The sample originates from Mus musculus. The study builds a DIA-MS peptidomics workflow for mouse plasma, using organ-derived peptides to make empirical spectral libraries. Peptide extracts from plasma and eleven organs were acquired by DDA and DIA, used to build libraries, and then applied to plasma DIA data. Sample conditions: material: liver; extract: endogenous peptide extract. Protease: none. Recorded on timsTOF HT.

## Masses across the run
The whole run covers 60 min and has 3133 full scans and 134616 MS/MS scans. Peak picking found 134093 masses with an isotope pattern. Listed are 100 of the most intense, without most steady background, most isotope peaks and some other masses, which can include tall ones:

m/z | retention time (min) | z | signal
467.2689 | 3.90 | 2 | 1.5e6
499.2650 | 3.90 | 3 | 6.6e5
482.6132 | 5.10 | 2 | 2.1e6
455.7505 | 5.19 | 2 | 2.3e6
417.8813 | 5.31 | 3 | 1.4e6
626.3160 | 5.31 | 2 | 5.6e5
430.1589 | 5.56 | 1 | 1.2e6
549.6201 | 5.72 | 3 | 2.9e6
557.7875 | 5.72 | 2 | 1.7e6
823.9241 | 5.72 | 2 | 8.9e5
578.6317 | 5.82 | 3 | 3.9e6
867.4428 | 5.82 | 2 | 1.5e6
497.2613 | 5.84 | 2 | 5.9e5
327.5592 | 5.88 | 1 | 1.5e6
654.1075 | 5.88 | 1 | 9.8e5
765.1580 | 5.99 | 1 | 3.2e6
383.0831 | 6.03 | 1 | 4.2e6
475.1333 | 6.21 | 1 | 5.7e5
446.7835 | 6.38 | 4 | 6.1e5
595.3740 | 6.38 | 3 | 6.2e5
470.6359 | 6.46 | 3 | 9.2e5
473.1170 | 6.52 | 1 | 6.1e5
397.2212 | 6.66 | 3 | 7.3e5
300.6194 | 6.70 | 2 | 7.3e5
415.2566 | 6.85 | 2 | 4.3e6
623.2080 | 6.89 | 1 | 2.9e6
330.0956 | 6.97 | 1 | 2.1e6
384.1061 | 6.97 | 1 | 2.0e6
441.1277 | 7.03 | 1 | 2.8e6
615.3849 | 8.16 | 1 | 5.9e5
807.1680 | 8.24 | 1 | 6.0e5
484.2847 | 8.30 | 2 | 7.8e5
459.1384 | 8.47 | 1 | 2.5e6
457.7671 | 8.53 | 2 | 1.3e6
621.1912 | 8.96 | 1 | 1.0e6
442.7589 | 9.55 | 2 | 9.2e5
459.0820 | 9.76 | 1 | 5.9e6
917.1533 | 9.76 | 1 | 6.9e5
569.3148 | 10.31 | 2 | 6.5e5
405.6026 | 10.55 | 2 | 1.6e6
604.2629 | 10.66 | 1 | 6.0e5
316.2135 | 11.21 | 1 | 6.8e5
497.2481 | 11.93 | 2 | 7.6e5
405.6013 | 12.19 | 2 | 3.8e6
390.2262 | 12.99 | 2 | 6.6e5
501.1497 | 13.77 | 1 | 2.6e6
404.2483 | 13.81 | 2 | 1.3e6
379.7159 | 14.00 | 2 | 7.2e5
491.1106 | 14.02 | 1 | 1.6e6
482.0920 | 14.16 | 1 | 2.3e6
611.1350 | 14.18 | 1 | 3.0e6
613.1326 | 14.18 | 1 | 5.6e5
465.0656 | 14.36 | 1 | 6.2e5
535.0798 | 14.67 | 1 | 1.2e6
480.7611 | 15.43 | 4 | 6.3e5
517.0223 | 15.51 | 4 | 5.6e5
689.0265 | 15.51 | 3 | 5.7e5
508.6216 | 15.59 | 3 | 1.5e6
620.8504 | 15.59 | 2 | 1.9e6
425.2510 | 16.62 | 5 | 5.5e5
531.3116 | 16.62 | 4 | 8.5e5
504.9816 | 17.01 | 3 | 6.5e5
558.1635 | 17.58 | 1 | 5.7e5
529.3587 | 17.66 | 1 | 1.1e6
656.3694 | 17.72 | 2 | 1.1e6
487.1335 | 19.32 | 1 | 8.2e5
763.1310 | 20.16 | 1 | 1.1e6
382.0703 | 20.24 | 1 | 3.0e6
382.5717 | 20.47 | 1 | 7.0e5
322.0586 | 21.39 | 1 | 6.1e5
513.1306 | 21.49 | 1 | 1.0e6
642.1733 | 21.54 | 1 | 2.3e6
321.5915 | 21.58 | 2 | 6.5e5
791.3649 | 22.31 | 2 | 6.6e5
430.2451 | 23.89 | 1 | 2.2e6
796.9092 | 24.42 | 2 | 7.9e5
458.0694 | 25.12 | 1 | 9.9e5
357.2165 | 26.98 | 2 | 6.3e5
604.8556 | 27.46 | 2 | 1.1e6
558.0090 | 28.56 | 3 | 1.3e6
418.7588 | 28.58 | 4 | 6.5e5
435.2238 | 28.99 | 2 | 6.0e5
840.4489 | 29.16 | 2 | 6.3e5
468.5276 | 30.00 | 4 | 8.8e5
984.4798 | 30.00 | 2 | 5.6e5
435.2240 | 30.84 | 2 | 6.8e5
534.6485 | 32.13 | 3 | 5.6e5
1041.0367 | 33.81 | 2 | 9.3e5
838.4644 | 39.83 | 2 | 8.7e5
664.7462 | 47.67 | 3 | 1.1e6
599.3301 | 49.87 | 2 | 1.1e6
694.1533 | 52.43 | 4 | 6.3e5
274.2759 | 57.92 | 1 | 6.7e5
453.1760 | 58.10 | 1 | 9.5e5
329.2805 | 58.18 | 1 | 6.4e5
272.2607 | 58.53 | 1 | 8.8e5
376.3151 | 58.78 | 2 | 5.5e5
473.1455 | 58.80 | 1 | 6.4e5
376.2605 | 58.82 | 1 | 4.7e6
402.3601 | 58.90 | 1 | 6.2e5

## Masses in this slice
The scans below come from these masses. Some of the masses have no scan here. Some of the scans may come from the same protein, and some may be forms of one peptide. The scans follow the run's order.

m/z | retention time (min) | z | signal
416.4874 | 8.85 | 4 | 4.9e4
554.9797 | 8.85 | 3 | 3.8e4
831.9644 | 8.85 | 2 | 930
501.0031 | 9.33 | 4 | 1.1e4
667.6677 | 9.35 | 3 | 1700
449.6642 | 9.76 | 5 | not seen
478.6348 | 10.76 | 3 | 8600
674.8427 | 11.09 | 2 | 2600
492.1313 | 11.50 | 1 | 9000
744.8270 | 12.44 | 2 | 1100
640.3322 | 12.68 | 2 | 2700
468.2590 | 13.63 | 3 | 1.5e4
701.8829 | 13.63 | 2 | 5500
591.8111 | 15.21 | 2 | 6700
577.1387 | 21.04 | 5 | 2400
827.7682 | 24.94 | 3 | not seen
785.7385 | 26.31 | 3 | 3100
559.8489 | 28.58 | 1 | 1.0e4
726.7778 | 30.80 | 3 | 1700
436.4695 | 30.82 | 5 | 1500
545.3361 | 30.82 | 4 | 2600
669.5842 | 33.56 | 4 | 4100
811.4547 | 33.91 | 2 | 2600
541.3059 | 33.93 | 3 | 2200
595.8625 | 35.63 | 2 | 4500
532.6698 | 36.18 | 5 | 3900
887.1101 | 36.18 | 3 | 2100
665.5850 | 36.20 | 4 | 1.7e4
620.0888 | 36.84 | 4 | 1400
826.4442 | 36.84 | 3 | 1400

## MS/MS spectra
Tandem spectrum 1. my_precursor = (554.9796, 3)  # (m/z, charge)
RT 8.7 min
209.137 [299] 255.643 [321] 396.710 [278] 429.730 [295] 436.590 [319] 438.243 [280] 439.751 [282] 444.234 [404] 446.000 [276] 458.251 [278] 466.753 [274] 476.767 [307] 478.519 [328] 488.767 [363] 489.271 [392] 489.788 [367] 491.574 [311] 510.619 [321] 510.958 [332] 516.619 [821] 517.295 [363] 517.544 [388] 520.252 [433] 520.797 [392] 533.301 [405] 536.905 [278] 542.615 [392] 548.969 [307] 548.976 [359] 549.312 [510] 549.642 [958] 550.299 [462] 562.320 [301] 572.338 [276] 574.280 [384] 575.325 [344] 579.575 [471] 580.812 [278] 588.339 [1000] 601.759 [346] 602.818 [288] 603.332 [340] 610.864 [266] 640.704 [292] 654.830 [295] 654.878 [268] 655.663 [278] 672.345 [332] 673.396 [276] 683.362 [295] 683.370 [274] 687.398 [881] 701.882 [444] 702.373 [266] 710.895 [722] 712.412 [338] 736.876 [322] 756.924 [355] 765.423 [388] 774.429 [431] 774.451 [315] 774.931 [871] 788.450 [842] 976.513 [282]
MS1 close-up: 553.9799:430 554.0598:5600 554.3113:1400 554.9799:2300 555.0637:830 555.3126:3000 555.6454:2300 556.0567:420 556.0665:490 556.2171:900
Ion assignments:
* 588.34 = y5
* 687.40 = y6 +V
* 788.45 = y7 +T
* 712.41 = b6
* 438.24 = b7^2 +Y
* 976.51 = b8 +T
* 488.77 = b8^2
* 602.82 = b10^2 +VE
* 774.43 = b13^2 +SKK
* 429.73 = b7-17^2
* 701.88 = b12-17^2
* 765.42 = b13-18^2
* 548.98 = precursor-18^3
* 549.31 = precursor-17^3
* 489.27 = b8^2 M+1
* 549.64 = precursor-17^3 M+1
Proposed peptides:
- QKRADLYTVESKKP | 90%
Protein: Omega-amidase NIT2 (Nit2, Q9JHW2)

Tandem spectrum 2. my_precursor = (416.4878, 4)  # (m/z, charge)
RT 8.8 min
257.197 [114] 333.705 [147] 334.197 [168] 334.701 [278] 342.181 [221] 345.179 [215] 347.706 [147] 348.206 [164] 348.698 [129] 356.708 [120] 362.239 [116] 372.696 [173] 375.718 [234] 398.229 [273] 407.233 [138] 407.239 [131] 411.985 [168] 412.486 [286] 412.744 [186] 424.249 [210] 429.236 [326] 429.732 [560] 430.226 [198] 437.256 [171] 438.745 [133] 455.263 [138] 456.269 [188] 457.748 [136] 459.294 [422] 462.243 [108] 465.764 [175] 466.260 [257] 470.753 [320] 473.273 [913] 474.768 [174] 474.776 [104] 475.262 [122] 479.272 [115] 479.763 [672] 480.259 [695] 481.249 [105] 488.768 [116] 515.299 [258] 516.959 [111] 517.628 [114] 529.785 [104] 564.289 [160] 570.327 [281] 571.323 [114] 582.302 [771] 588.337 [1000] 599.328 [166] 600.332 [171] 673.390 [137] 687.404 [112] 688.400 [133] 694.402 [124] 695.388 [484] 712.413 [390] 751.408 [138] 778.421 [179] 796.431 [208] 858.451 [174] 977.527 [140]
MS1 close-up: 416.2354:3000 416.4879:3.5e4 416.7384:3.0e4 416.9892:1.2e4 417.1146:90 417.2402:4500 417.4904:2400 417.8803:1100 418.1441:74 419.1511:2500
The same neutral mass as scan 1, in a different charge state and at about the same time. The peaks in common include that scan's b6, b8^2, y5 and y6.
Ion assignments:
* 459.29 = y4
* 588.34 = y5 +E
* 687.40 = y6 +V
* 599.33 = b5
* 712.41 = b6 +L
* 356.71 = b6^2
* 488.77 = b8^2 +YT
* 570.33 = y5-18
* 582.30 = b5-17
* 694.40 = b6-18
* 695.39 = b6-17
* 347.71 = b6-18^2
* 858.45 = b7-17
* 429.24 = b7-18^2
* 429.73 = b7-17^2
* 479.76 = b8-18^2
* 529.79 = b9-17^2
* 411.99 = precursor-18^4
* 257.20 = internal KK
* 345.18 = internal ESK
* 473.27 = internal ESKK
Proposed peptides:
- QKRADLYTVESKKP | 90%
Protein: Omega-amidase NIT2 (Nit2, Q9JHW2)

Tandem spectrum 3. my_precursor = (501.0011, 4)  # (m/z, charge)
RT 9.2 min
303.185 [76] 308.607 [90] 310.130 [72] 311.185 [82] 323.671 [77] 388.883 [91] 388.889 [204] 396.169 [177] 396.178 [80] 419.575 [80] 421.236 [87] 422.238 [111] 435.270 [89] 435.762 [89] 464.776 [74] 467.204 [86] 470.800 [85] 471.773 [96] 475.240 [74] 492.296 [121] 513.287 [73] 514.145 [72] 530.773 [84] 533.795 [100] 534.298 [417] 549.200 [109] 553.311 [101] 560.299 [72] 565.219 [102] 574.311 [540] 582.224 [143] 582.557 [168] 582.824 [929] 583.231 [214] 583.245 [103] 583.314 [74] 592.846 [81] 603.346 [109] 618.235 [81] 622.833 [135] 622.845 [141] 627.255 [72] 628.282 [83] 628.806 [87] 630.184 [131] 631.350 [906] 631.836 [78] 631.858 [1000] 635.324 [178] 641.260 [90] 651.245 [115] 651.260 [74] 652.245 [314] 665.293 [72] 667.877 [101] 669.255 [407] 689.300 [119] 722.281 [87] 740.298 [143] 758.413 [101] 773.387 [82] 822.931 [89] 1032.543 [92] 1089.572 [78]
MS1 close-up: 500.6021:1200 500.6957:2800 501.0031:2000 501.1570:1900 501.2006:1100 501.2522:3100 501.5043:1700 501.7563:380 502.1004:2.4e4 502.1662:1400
Ion assignments:
* 435.27 = y3 +LFR
* 534.30 = y9^2
* 582.82 = y10^2 +P
* 388.88 = y10^3
* 631.35 = y11^2 +P
* 421.24 = y11^3
* 396.17 = b4
* 467.20 = b5 +A
* 582.22 = b6 +D
* 669.26 = b7 +S
* 740.30 = b8 +A
* 574.31 = y10-17^2
* 622.83 = y11-17^2
* 651.25 = b7-18
* 652.25 = b7-17
* 722.28 = b8-18
* 641.26 = a7
* 311.19 = internal PGR
Proposed peptides:
- HGNSADSAPPPGRHGQLFR | 90%
Protein: NLR family member X1 (Nlrx1, Q3TL44)

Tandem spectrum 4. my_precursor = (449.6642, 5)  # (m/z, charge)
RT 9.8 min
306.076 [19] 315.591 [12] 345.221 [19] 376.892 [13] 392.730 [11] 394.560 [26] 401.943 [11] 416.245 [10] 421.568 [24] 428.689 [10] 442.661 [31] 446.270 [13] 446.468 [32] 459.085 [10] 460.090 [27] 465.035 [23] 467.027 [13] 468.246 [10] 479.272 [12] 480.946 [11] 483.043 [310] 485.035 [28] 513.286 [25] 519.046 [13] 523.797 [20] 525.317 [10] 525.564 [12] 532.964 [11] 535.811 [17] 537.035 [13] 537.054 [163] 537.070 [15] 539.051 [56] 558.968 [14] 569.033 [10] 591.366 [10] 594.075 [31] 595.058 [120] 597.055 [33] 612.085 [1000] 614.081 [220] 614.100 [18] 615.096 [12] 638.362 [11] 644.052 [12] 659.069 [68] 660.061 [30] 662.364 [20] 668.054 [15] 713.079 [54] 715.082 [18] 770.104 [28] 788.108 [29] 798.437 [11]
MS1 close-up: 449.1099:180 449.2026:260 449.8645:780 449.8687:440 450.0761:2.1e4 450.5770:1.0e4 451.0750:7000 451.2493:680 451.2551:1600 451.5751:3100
Ion assignments:
* 345.22 = y6^2
* 523.80 = y9^2 +LED
* 535.81 = b9^2
* 480.95 = b12^3 +KLE
* 662.36 = b17^3
* 468.25 = b4-18
* 798.44 = b14-17^2
Proposed peptides:
- EKIDRRSGKKLEDGPKFLK | 90%
Protein: Elongation factor 1-alpha 1 (Eef1a1, P10126)

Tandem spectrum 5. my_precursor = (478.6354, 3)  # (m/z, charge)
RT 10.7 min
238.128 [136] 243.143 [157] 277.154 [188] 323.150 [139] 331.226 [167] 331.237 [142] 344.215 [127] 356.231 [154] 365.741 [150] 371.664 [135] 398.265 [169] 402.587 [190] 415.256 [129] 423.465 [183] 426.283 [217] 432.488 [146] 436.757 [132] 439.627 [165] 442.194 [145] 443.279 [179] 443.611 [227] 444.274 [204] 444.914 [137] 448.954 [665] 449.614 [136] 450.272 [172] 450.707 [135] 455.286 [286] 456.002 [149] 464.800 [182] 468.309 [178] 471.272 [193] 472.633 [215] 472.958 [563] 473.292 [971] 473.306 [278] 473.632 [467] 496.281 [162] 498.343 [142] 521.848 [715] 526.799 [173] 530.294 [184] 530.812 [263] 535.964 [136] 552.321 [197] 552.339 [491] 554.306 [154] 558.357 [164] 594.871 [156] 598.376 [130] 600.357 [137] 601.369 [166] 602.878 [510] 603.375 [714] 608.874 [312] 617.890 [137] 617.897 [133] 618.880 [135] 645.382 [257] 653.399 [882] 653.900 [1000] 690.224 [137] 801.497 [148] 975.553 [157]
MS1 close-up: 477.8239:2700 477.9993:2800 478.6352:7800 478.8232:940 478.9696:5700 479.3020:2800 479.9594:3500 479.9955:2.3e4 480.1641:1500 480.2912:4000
Ion assignments:
* 331.24 = y3 +KLA
* 344.22 = y6^2 +NNK
* 464.80 = y8^2 +KL
* 602.88 = y10^2 +YL
* 653.40 = y11^2 +T
* 975.55 = b8
* 552.34 = b9^2 +K
* 472.63 = precursor-18^3
* 472.96 = precursor-17^3
* 356.23 = internal KLN
* 473.29 = precursor-17^3 M+1
* 603.38 = y10^2 M+1
* 653.90 = y11^2 M+1
Proposed peptides:
- KTYLKLNNKKLA | 98%
Protein: Regulator of microtubule dynamics protein 1 (Rmdn1, Q9DCV4)

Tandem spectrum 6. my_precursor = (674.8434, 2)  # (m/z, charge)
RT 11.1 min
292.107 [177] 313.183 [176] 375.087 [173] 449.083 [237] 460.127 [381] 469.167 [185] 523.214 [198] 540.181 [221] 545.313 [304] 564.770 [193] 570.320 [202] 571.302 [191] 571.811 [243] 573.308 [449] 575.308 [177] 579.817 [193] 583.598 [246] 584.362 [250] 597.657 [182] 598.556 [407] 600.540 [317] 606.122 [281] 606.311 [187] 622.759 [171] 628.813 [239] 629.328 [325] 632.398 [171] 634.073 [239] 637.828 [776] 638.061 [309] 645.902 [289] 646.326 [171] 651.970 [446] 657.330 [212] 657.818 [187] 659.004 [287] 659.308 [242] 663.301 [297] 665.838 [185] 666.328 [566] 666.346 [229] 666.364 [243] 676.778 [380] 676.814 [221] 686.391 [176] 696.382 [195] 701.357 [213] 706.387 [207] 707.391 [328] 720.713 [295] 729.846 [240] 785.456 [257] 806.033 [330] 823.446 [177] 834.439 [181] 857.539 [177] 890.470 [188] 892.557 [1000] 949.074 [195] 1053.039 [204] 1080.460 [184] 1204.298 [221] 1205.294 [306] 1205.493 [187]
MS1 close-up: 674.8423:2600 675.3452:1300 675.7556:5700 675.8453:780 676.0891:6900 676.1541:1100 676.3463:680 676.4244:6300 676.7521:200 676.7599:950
Ion assignments:
* 663.30 = y6
* 573.31 = b5
* 686.39 = b6 +I
* 579.82 = b10^2
* 571.30 = b10-17^2
* 628.81 = b11-17^2
* 545.31 = a5
* 665.84 = precursor-18^2
* 666.33 = precursor-17^2
Proposed peptides:
- KAEMIIEKNTDG | 90%
Protein: Retinoid-inducible serine carboxypeptidase (Scpep1, Q920A5)

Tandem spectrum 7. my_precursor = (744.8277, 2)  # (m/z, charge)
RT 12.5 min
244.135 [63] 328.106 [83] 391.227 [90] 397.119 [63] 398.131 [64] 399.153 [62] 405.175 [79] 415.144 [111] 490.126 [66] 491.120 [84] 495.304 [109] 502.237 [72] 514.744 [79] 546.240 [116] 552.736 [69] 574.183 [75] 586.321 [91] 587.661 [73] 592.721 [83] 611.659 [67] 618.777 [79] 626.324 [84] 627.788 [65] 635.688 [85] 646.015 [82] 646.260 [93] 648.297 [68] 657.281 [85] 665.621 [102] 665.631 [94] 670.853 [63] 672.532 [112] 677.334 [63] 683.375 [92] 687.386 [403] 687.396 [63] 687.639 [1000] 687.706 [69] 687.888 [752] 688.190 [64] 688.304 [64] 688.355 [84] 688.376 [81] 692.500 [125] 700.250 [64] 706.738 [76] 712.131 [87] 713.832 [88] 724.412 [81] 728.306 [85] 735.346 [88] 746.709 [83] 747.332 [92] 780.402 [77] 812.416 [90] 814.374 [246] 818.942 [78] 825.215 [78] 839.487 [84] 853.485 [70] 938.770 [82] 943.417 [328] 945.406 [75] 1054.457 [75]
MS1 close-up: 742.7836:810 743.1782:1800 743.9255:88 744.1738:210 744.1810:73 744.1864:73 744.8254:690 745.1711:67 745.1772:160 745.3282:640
Ion assignments:
* 405.18 = y3 +DDR
* 814.37 = y8
* 943.42 = y9 +E
* 546.24 = b5
* 627.79 = y12-18^2
* 415.14 = b4-18
* 657.28 = b6-18
* 728.31 = b7-18
Proposed peptides:
- ESSELEAPGSPDDR | 60%
Protein: Transmembrane protein 242 (Tmem242, Q8VCR3), if the peptide is right

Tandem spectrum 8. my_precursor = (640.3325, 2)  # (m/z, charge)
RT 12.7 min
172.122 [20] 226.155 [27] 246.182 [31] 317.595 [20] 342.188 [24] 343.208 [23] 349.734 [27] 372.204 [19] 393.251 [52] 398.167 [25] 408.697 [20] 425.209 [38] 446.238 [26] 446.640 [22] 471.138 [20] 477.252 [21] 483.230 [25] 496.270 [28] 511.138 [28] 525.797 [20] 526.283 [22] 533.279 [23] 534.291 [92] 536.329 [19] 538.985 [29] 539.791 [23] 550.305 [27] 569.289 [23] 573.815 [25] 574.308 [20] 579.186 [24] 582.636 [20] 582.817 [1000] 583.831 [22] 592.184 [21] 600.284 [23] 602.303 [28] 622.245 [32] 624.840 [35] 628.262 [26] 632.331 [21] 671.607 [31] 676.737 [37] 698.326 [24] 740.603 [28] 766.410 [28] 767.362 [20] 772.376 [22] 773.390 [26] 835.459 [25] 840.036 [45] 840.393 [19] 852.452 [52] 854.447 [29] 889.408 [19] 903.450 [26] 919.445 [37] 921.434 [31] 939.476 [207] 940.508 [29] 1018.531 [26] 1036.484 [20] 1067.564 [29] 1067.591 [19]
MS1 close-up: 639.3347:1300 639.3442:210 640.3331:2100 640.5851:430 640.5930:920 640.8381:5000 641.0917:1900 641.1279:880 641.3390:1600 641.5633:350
Ion assignments:
* 246.18 = y2 +VK
* 393.25 = y3 +F
* 852.45 = y8
* 939.48 = y9 +S
* 1067.56 = y10 +K
* 534.29 = y10^2
* 582.82 = y11^2 +P
* 408.70 = b8^2
* 573.82 = y11-18^2
* 574.31 = y11-17^2
* 226.16 = internal PK
Proposed peptides:
- DPKSSETAAFVK | 99%
Protein: Retinoid-inducible serine carboxypeptidase (Scpep1, Q920A5)

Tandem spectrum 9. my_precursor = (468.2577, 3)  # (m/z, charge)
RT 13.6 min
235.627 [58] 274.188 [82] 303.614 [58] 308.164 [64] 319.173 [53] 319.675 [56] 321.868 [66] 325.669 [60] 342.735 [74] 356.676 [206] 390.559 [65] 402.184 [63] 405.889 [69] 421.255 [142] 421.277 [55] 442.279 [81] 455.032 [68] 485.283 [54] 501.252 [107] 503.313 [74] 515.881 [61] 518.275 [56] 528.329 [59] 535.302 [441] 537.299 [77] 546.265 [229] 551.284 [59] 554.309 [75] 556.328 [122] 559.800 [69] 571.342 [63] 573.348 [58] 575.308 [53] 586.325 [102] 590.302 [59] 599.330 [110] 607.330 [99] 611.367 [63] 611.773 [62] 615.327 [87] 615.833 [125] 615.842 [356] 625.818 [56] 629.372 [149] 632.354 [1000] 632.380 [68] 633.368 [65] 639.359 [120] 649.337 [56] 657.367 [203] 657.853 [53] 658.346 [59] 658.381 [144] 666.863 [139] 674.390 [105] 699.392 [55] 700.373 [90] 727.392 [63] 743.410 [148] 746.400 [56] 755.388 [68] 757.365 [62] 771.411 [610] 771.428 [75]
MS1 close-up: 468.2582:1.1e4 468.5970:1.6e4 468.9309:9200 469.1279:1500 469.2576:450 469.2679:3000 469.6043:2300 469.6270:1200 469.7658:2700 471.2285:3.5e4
Ion assignments:
* 274.19 = y2 +VR
* 421.26 = y3 +F
* 535.30 = y4 +N
* 632.35 = y5 +P
* 746.40 = y6 +N
* 615.84 = y10^2
* 442.28 = b4
* 556.33 = b5 +N
* 657.37 = b6 +T
* 771.41 = b7 +N
* 518.28 = y4-17
* 615.33 = y5-17
* 308.16 = y5-17^2
* 607.33 = y10-17^2
* 657.85 = y11-17^2
* 639.36 = b6-18
* 528.33 = a5
* 629.37 = a6
* 485.28 = internal TLRN
Proposed peptides:
- ATLRNTNPNFVR | 99%
Protein: Myosin-9 (Myh9, Q8VDD5) (or a close relative)

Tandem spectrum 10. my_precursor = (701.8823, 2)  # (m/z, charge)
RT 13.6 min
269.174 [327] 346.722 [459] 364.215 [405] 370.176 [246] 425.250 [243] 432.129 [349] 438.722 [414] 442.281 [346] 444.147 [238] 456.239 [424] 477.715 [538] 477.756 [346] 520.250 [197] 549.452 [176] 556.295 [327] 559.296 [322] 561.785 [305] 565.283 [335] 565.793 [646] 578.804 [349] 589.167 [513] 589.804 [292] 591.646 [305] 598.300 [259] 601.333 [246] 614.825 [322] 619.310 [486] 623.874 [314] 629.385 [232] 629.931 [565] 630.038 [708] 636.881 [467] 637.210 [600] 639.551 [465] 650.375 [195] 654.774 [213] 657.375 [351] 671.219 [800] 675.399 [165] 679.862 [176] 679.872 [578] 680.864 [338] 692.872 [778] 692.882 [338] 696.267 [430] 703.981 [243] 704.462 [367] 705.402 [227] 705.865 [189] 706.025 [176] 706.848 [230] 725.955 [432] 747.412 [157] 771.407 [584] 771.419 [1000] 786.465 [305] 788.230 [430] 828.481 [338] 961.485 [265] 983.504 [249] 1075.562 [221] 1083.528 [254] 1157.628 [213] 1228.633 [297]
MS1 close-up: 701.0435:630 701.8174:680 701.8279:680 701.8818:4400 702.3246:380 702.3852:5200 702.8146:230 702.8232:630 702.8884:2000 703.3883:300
The same neutral mass as scan 9, in a different charge state and at about the same time. Shared peaks include that scan's b4, b6 and b7.
Ion assignments:
* 961.49 = y8
* 559.30 = y9^2 +R
* 442.28 = b4
* 657.38 = b6 +NT
* 771.41 = b7 +N
* 565.28 = b10^2 +PNF
* 1228.63 = b11 +V
* 614.83 = b11^2
* 425.25 = b4-17
* 556.30 = b10-18^2
* 692.87 = precursor-18^2
Proposed peptides:
- ATLRNTNPNFVR | 99%
Protein: Myosin-9 (Myh9, Q8VDD5) (or a close relative)

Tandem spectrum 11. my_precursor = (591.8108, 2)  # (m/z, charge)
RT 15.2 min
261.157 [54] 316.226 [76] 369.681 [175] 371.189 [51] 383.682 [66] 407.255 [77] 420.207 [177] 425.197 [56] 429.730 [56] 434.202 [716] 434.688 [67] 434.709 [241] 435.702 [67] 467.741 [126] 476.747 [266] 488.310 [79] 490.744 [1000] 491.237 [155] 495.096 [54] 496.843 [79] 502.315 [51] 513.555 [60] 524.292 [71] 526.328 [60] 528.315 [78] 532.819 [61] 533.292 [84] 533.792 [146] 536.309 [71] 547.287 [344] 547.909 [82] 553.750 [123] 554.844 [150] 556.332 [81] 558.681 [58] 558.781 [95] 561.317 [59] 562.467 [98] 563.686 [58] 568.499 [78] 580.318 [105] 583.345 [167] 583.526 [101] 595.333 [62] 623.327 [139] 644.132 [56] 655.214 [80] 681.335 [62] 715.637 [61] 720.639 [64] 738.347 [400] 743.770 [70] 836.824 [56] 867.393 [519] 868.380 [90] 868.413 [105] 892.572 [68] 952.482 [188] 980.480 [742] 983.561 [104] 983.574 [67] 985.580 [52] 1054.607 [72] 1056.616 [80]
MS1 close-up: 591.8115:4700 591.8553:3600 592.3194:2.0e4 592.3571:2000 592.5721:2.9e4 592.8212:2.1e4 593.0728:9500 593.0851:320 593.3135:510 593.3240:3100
Ion assignments:
* 316.23 = y3 +LLA
* 623.33 = b5
* 738.35 = b6 +D
* 369.68 = b6^2
* 867.39 = b7 +E
* 434.20 = b7^2
* 980.48 = b8 +L
* 490.74 = b8^2
* 547.29 = b9^2 +L
* 425.20 = b7-18^2
* 595.33 = a5
* 952.48 = a8
* 407.26 = internal IRH
Proposed peptides:
- SIRHEDELLA | 99%
Protein: Myosin-9 (Myh9, Q8VDD5)

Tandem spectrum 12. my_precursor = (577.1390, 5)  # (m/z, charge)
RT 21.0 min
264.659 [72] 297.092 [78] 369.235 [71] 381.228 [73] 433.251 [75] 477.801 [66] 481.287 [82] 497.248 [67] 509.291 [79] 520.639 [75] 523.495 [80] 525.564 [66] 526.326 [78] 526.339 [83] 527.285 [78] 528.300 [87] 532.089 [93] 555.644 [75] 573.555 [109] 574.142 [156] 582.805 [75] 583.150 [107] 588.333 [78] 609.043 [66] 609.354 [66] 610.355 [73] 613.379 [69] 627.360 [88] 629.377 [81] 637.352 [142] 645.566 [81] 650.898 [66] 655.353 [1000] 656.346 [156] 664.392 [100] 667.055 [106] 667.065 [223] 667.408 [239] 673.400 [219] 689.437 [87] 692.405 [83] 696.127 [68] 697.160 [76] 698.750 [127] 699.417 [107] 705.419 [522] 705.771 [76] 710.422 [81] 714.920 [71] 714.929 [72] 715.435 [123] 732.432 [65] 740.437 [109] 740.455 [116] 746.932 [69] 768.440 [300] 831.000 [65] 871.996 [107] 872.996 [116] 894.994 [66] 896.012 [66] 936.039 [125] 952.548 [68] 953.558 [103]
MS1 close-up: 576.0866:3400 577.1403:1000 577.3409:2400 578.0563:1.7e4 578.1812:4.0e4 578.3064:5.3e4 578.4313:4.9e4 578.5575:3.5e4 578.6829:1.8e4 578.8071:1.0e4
Ion assignments:
* 588.33 = y5
* 896.01 = y15^2
* 952.55 = y16^2 +L
* 705.42 = y18^3 +PI
* 655.35 = b5
* 768.44 = b6 +I
* 433.25 = b7^2 +P
* 698.75 = b17^3
* 732.43 = b18^3 +T
* 381.23 = b3-18
* 509.29 = b4-18
* 637.35 = b5-18
* 627.36 = a5
Proposed peptides:
- EIRQQIPILKQKRADLYTVESKKP | 90%
Protein: Omega-amidase NIT2 (Nit2, Q9JHW2)

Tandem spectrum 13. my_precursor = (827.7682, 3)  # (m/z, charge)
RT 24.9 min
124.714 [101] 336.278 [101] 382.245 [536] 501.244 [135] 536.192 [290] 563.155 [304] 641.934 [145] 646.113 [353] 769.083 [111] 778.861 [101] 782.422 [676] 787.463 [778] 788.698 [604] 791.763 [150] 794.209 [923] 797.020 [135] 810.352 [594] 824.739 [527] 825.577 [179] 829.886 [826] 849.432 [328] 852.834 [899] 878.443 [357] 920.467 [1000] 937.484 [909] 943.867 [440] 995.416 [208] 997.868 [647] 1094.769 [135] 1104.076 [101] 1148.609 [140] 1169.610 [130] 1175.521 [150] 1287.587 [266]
Ion assignments: none
Proposed peptides: no reliable match

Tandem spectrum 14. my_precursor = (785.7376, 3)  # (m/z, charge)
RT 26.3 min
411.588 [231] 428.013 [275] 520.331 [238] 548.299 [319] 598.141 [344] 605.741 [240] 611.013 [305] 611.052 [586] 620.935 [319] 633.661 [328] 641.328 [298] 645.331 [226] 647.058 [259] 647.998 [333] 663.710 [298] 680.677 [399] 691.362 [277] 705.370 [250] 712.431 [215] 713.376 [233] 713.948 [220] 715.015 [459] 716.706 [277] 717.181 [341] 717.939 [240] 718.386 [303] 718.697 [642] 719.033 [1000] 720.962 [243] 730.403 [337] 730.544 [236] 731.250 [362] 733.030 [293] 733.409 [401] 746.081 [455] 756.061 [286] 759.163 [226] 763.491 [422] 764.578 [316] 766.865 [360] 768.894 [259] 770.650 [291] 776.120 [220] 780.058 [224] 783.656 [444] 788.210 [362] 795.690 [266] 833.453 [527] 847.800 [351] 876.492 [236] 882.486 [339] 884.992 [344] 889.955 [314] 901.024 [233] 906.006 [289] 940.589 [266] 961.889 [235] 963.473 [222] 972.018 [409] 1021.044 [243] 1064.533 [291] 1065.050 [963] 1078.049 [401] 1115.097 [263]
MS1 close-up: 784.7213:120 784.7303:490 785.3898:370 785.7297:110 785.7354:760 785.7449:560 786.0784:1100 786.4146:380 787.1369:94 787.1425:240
Ion assignments:
* 548.30 = y10^2
* 833.45 = y16^2
* 1064.53 = y20^2
* 780.06 = precursor-17^3
Proposed peptides:
- AGVGEFEAGISKNGQTREHALLA | 60%
Protein: Elongation factor 1-alpha 1 (Eef1a1, P10126) (or a close relative), if the peptide is right

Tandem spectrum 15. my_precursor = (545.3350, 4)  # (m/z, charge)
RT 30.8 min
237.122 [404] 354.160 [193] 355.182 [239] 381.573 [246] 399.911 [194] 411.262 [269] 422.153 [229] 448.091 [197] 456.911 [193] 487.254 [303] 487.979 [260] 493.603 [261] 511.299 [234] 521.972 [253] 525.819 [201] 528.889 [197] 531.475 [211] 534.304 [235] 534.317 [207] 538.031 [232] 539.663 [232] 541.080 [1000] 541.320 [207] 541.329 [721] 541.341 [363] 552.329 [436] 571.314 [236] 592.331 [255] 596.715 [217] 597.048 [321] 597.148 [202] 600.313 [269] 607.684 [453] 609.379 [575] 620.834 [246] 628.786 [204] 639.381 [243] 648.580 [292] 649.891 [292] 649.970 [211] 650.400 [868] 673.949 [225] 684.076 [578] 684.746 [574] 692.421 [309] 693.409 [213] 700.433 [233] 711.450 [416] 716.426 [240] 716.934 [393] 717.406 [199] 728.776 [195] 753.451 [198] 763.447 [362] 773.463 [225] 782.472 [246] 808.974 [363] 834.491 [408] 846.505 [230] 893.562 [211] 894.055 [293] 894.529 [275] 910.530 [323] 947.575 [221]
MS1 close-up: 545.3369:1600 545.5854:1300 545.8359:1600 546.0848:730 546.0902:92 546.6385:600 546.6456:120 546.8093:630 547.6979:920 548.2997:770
Ion assignments:
* 692.42 = y5
* 763.45 = y6 +A
* 834.49 = y7 +A
* 947.58 = y8 +L
* 716.43 = y12^2
* 893.56 = y15^2 +LKL
* 650.40 = y16^3 +Y
* 684.08 = y17^3 +T
* 552.33 = b9^2
* 411.26 = b10^3 +K
* 910.53 = b15^2
* 808.97 = b14-17^2
* 541.08 = precursor-17^4
* 541.33 = precursor-17^4 M+1
* 716.93 = y12^2 M+1
Proposed peptides:
- KTYLKLNNKKLAAFWLVK | 99%
Protein: Regulator of microtubule dynamics protein 1 (Rmdn1, Q9DCV4)

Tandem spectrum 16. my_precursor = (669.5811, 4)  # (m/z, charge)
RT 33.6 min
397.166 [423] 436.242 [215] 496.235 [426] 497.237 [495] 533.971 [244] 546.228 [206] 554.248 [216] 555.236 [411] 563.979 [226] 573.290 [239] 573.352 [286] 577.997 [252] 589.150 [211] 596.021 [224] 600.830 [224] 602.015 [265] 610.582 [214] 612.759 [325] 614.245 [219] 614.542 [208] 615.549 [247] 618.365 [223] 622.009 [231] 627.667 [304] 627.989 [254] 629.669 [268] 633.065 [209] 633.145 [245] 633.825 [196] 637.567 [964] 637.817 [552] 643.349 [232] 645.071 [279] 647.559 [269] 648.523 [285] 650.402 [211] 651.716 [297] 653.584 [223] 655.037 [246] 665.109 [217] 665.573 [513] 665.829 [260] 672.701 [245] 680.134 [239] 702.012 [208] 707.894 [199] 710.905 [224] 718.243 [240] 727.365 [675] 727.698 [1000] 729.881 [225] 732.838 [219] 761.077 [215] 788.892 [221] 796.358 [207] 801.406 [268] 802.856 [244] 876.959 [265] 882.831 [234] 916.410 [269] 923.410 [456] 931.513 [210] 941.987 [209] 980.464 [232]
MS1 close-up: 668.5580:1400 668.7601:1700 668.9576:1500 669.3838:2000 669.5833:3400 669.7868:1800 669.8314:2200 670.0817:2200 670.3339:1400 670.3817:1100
Ion assignments:
* 876.96 = y15^2
* 627.67 = y16^3 +Q
* 727.37 = y19^3 +PSD
* 637.57 = y22^4 +HMV
* 397.17 = b4
* 496.24 = b5 +V
* 923.41 = b9
* 555.24 = b11^2 +GE
* 546.23 = b11-18^2
* 653.58 = precursor-64^4
* 637.82 = y22^4 M+1
* 727.70 = y19^3 M+1
Proposed peptides:
- AGHMVPSDQGEMALKMM[+15.9949]KLVTKQE | 25%
- AGHMVPSDQGEMALKM[+15.9949]MKLVTKQE | 25%
- AGHMVPSDQGEM[+15.9949]ALKMMKLVTKQE | 10%
Same sequence; the site is what is uncertain.
Protein: Retinoid-inducible serine carboxypeptidase (Scpep1, Q920A5), if the peptide is right

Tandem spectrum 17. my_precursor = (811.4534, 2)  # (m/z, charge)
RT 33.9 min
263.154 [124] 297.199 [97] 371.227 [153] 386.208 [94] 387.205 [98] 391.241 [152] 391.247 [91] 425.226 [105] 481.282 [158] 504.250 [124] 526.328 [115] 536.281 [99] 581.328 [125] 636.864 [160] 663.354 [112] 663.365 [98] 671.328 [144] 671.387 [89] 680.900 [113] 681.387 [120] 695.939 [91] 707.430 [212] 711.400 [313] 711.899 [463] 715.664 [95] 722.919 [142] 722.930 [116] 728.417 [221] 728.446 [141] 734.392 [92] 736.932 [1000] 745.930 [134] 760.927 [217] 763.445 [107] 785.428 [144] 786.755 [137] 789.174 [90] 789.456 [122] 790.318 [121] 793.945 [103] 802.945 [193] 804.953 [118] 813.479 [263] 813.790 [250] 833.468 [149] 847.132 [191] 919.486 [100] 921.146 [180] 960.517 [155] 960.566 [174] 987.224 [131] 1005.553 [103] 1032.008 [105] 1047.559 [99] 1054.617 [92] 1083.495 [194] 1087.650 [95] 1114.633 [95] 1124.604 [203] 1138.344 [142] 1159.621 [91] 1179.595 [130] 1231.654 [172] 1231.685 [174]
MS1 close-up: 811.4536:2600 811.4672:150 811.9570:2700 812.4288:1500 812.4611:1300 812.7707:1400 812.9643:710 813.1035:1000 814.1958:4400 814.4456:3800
Ion assignments:
* 391.24 = y3 +KLM
* 960.57 = y8
* 711.40 = y12^2
* 760.93 = y13^2 +V
* 386.21 = b4
* 919.49 = b8
* 1047.56 = b9 +Q
* 1231.65 = b11 +LA
* 736.93 = b13^2 +KL
* 481.28 = b5-18
* 671.39 = b12-18^2
* 728.42 = b13-17^2
* 802.95 = precursor-17^2
* 711.90 = y12^2 M+1
Proposed peptides:
- TVGQLYKEQLAKLM | 99%
Protein: Myosin-9 (Myh9, Q8VDD5)

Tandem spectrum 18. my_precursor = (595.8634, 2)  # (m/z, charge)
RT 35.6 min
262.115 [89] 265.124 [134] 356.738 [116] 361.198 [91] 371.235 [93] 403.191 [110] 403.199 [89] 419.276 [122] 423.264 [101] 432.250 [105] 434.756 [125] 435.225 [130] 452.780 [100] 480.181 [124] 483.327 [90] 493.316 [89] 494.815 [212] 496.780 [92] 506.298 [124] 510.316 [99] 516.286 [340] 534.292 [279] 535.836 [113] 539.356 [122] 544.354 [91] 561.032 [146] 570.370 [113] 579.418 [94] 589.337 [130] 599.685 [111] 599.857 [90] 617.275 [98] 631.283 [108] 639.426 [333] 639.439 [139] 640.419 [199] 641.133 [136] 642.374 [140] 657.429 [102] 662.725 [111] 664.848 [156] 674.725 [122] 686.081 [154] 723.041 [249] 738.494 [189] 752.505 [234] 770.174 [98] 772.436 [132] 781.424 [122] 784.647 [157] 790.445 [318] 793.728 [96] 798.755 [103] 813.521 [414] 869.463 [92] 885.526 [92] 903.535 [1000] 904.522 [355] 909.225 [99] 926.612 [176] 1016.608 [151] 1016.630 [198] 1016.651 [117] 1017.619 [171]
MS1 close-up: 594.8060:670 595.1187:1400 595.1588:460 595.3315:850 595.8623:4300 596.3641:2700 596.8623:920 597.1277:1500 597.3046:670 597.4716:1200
Ion assignments:
* 657.43 = y6
* 813.52 = y8 +GV
* 926.61 = y9 +L
* 435.23 = b4
* 534.29 = b5 +V
* 790.45 = b7 +KQ
* 903.54 = b8 +L
* 1016.61 = b9 +I
* 516.29 = b5-18
* 772.44 = b7-18
* 885.53 = b8-18
* 506.30 = a5
* 483.33 = internal KQLI
* 1017.62 = b9 M+1
Proposed peptides:
- YTLGVKQLIVG | 99%
Protein: Elongation factor 1-alpha 1 (Eef1a1, P10126) (or a close relative)

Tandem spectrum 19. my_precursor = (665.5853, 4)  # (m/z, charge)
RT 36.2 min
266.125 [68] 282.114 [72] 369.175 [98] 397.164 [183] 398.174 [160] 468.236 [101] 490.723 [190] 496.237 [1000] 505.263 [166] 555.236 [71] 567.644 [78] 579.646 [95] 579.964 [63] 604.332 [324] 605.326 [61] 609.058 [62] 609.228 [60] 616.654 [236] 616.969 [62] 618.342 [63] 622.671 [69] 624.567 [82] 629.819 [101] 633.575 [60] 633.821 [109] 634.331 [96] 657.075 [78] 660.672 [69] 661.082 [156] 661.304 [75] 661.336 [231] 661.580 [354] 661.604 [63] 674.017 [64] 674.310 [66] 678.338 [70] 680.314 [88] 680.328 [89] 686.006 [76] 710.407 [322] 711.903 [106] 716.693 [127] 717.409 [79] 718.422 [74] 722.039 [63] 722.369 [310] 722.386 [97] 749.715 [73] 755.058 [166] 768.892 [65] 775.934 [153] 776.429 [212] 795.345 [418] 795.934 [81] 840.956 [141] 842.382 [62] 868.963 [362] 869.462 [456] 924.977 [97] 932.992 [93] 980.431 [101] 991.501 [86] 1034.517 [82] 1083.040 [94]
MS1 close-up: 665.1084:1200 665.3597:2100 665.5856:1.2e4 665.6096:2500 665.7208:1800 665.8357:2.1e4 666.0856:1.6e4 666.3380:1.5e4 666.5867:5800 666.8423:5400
Ion assignments:
* 505.26 = y4
* 604.33 = y5 +V
* 717.41 = y6 +L
* 618.34 = y10^2
* 710.41 = y12^2 +AL
* 775.93 = y13^2 +M
* 868.96 = y15^2 +GE
* 579.65 = y15^3
* 932.99 = y16^2 +Q
* 660.67 = y17^3 +D
* 722.04 = y19^3 +PS
* 755.06 = y20^3 +V
* 266.13 = b3 +AGH
* 397.16 = b4 +M
* 496.24 = b5 +V
* 680.31 = b7 +PS
* 795.35 = b8 +D
* 398.17 = b8^2
* 980.43 = b10 +QG
* 490.72 = b10^2
* 555.24 = b11^2 +E
* 842.38 = b16^2
* 686.01 = b19^3 +MKL
* 661.08 = precursor-18^4
* 661.34 = precursor-17^4
* 776.43 = y13^2 M+1
* 869.46 = y15^2 M+1
Proposed peptides:
- AGHMVPSDQGEMALKMMKLVTKQE | 99%
Protein: Retinoid-inducible serine carboxypeptidase (Scpep1, Q920A5)

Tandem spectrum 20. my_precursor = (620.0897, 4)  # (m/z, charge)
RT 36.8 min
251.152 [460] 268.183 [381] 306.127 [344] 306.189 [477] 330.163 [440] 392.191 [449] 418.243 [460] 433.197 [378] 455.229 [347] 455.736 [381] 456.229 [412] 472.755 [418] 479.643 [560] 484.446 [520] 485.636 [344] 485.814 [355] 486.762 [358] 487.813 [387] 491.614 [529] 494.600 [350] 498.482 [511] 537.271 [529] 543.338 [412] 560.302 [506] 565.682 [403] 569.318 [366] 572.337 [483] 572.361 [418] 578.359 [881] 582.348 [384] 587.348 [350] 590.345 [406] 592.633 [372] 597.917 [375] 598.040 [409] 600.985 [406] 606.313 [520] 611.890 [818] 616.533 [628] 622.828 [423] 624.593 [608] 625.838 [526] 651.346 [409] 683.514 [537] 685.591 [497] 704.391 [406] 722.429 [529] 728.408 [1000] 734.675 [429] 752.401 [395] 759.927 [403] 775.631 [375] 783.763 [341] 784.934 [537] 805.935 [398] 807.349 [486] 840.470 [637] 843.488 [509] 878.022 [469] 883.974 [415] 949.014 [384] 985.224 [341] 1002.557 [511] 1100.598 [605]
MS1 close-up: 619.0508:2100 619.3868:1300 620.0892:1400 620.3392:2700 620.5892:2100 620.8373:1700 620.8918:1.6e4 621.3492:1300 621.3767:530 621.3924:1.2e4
Ion assignments:
* 840.47 = y6
* 1100.60 = y8 +PY
* 728.41 = y11^2 +LLE
* 783.76 = y19^3
* 455.23 = b9^2
* 418.24 = y3-17
* 606.31 = y9-18^2
* 883.97 = y14-18^2
Proposed peptides:
- GAGEHLKTDLLLEPYNKYRFL | 90%
Protein: Myosin-9 (Myh9, Q8VDD5)

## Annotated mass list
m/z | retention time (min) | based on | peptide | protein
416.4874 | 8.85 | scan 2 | QKRADLYTVESKKP | Nit2
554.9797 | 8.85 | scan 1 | QKRADLYTVESKKP | Nit2
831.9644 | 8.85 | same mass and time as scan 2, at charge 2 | QKRADLYTVESKKP | Nit2
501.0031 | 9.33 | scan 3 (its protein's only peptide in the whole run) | HGNSADSAPPPGRHGQLFR | Nlrx1 (rests on one peptide)
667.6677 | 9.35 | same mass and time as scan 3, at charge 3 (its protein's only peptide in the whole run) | HGNSADSAPPPGRHGQLFR | Nlrx1 (rests on one peptide)
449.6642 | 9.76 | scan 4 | EKIDRRSGKKLEDGPKFLK | Eef1a1
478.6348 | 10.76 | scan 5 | KTYLKLNNKKLA | Rmdn1
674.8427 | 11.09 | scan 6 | KAEMIIEKNTDG | Scpep1
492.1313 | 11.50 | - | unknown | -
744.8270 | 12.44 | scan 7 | ESSELEAPGSPDDR (uncertain) | Tmem242, if the peptide is right
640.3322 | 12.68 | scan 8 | DPKSSETAAFVK | Scpep1
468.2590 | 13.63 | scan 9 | ATLRNTNPNFVR | Myh9 (or a close relative)
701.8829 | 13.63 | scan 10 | ATLRNTNPNFVR | Myh9 (or a close relative)
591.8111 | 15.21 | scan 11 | SIRHEDELLA | Myh9
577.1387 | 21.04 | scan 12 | EIRQQIPILKQKRADLYTVESKKP | Nit2
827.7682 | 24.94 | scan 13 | unknown | -
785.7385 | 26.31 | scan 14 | AGVGEFEAGISKNGQTREHALLA (uncertain) | Eef1a1 (or a close relative), if the peptide is right
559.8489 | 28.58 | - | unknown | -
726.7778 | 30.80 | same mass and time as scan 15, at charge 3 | KTYLKLNNKKLAAFWLVK | Rmdn1
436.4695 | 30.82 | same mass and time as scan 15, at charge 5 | KTYLKLNNKKLAAFWLVK | Rmdn1
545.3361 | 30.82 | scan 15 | KTYLKLNNKKLAAFWLVK | Rmdn1
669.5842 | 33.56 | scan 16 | AGHMVPSDQGEMALKMM[+15.9949]KLVTKQE (only a guess) | Scpep1, if the peptide is right
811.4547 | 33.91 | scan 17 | TVGQLYKEQLAKLM | Myh9
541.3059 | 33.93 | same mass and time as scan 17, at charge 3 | TVGQLYKEQLAKLM | Myh9
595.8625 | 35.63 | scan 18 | YTLGVKQLIVG | Eef1a1 (or a close relative)
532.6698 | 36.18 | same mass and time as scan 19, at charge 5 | AGHMVPSDQGEMALKMMKLVTKQE | Scpep1
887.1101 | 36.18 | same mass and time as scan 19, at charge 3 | AGHMVPSDQGEMALKMMKLVTKQE | Scpep1
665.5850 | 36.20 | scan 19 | AGHMVPSDQGEMALKMMKLVTKQE | Scpep1
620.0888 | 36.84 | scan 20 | GAGEHLKTDLLLEPYNKYRFL | Myh9
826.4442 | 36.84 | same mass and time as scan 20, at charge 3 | GAGEHLKTDLLLEPYNKYRFL | Myh9

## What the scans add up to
- Scans 1, 2 and 12: 2 peptides of Omega-amidase NIT2 (Nit2, Q9JHW2). These scans cover residues 253-276 of its 276 residues.
- Scans 4 and 18: 2 peptides of Elongation factor 1-alpha 1 (Eef1a1, P10126). These scans cover residues 141-151 and 377-395 of its 462 residues. 1 of the peptides could also come from a close relative. Scan 14 may belong here too.
- Scans 5 and 15: 2 peptides of Regulator of microtubule dynamics protein 1 (Rmdn1, Q9DCV4). These scans cover residues 263-280 of its 305 residues.
- Scans 6, 8 and 19: 3 peptides of Retinoid-inducible serine carboxypeptidase (Scpep1, Q920A5). These scans cover residues 255-266, 405-416 and 429-452 of its 452 residues. Scan 16 may belong here too.
- Scans 9, 10, 11, 17 and 20: 4 peptides of Myosin-9 (Myh9, Q8VDD5). These scans cover residues 283-303, 645-670 and 840-849 of its 1960 residues. 1 of the peptides could also come from a close relative.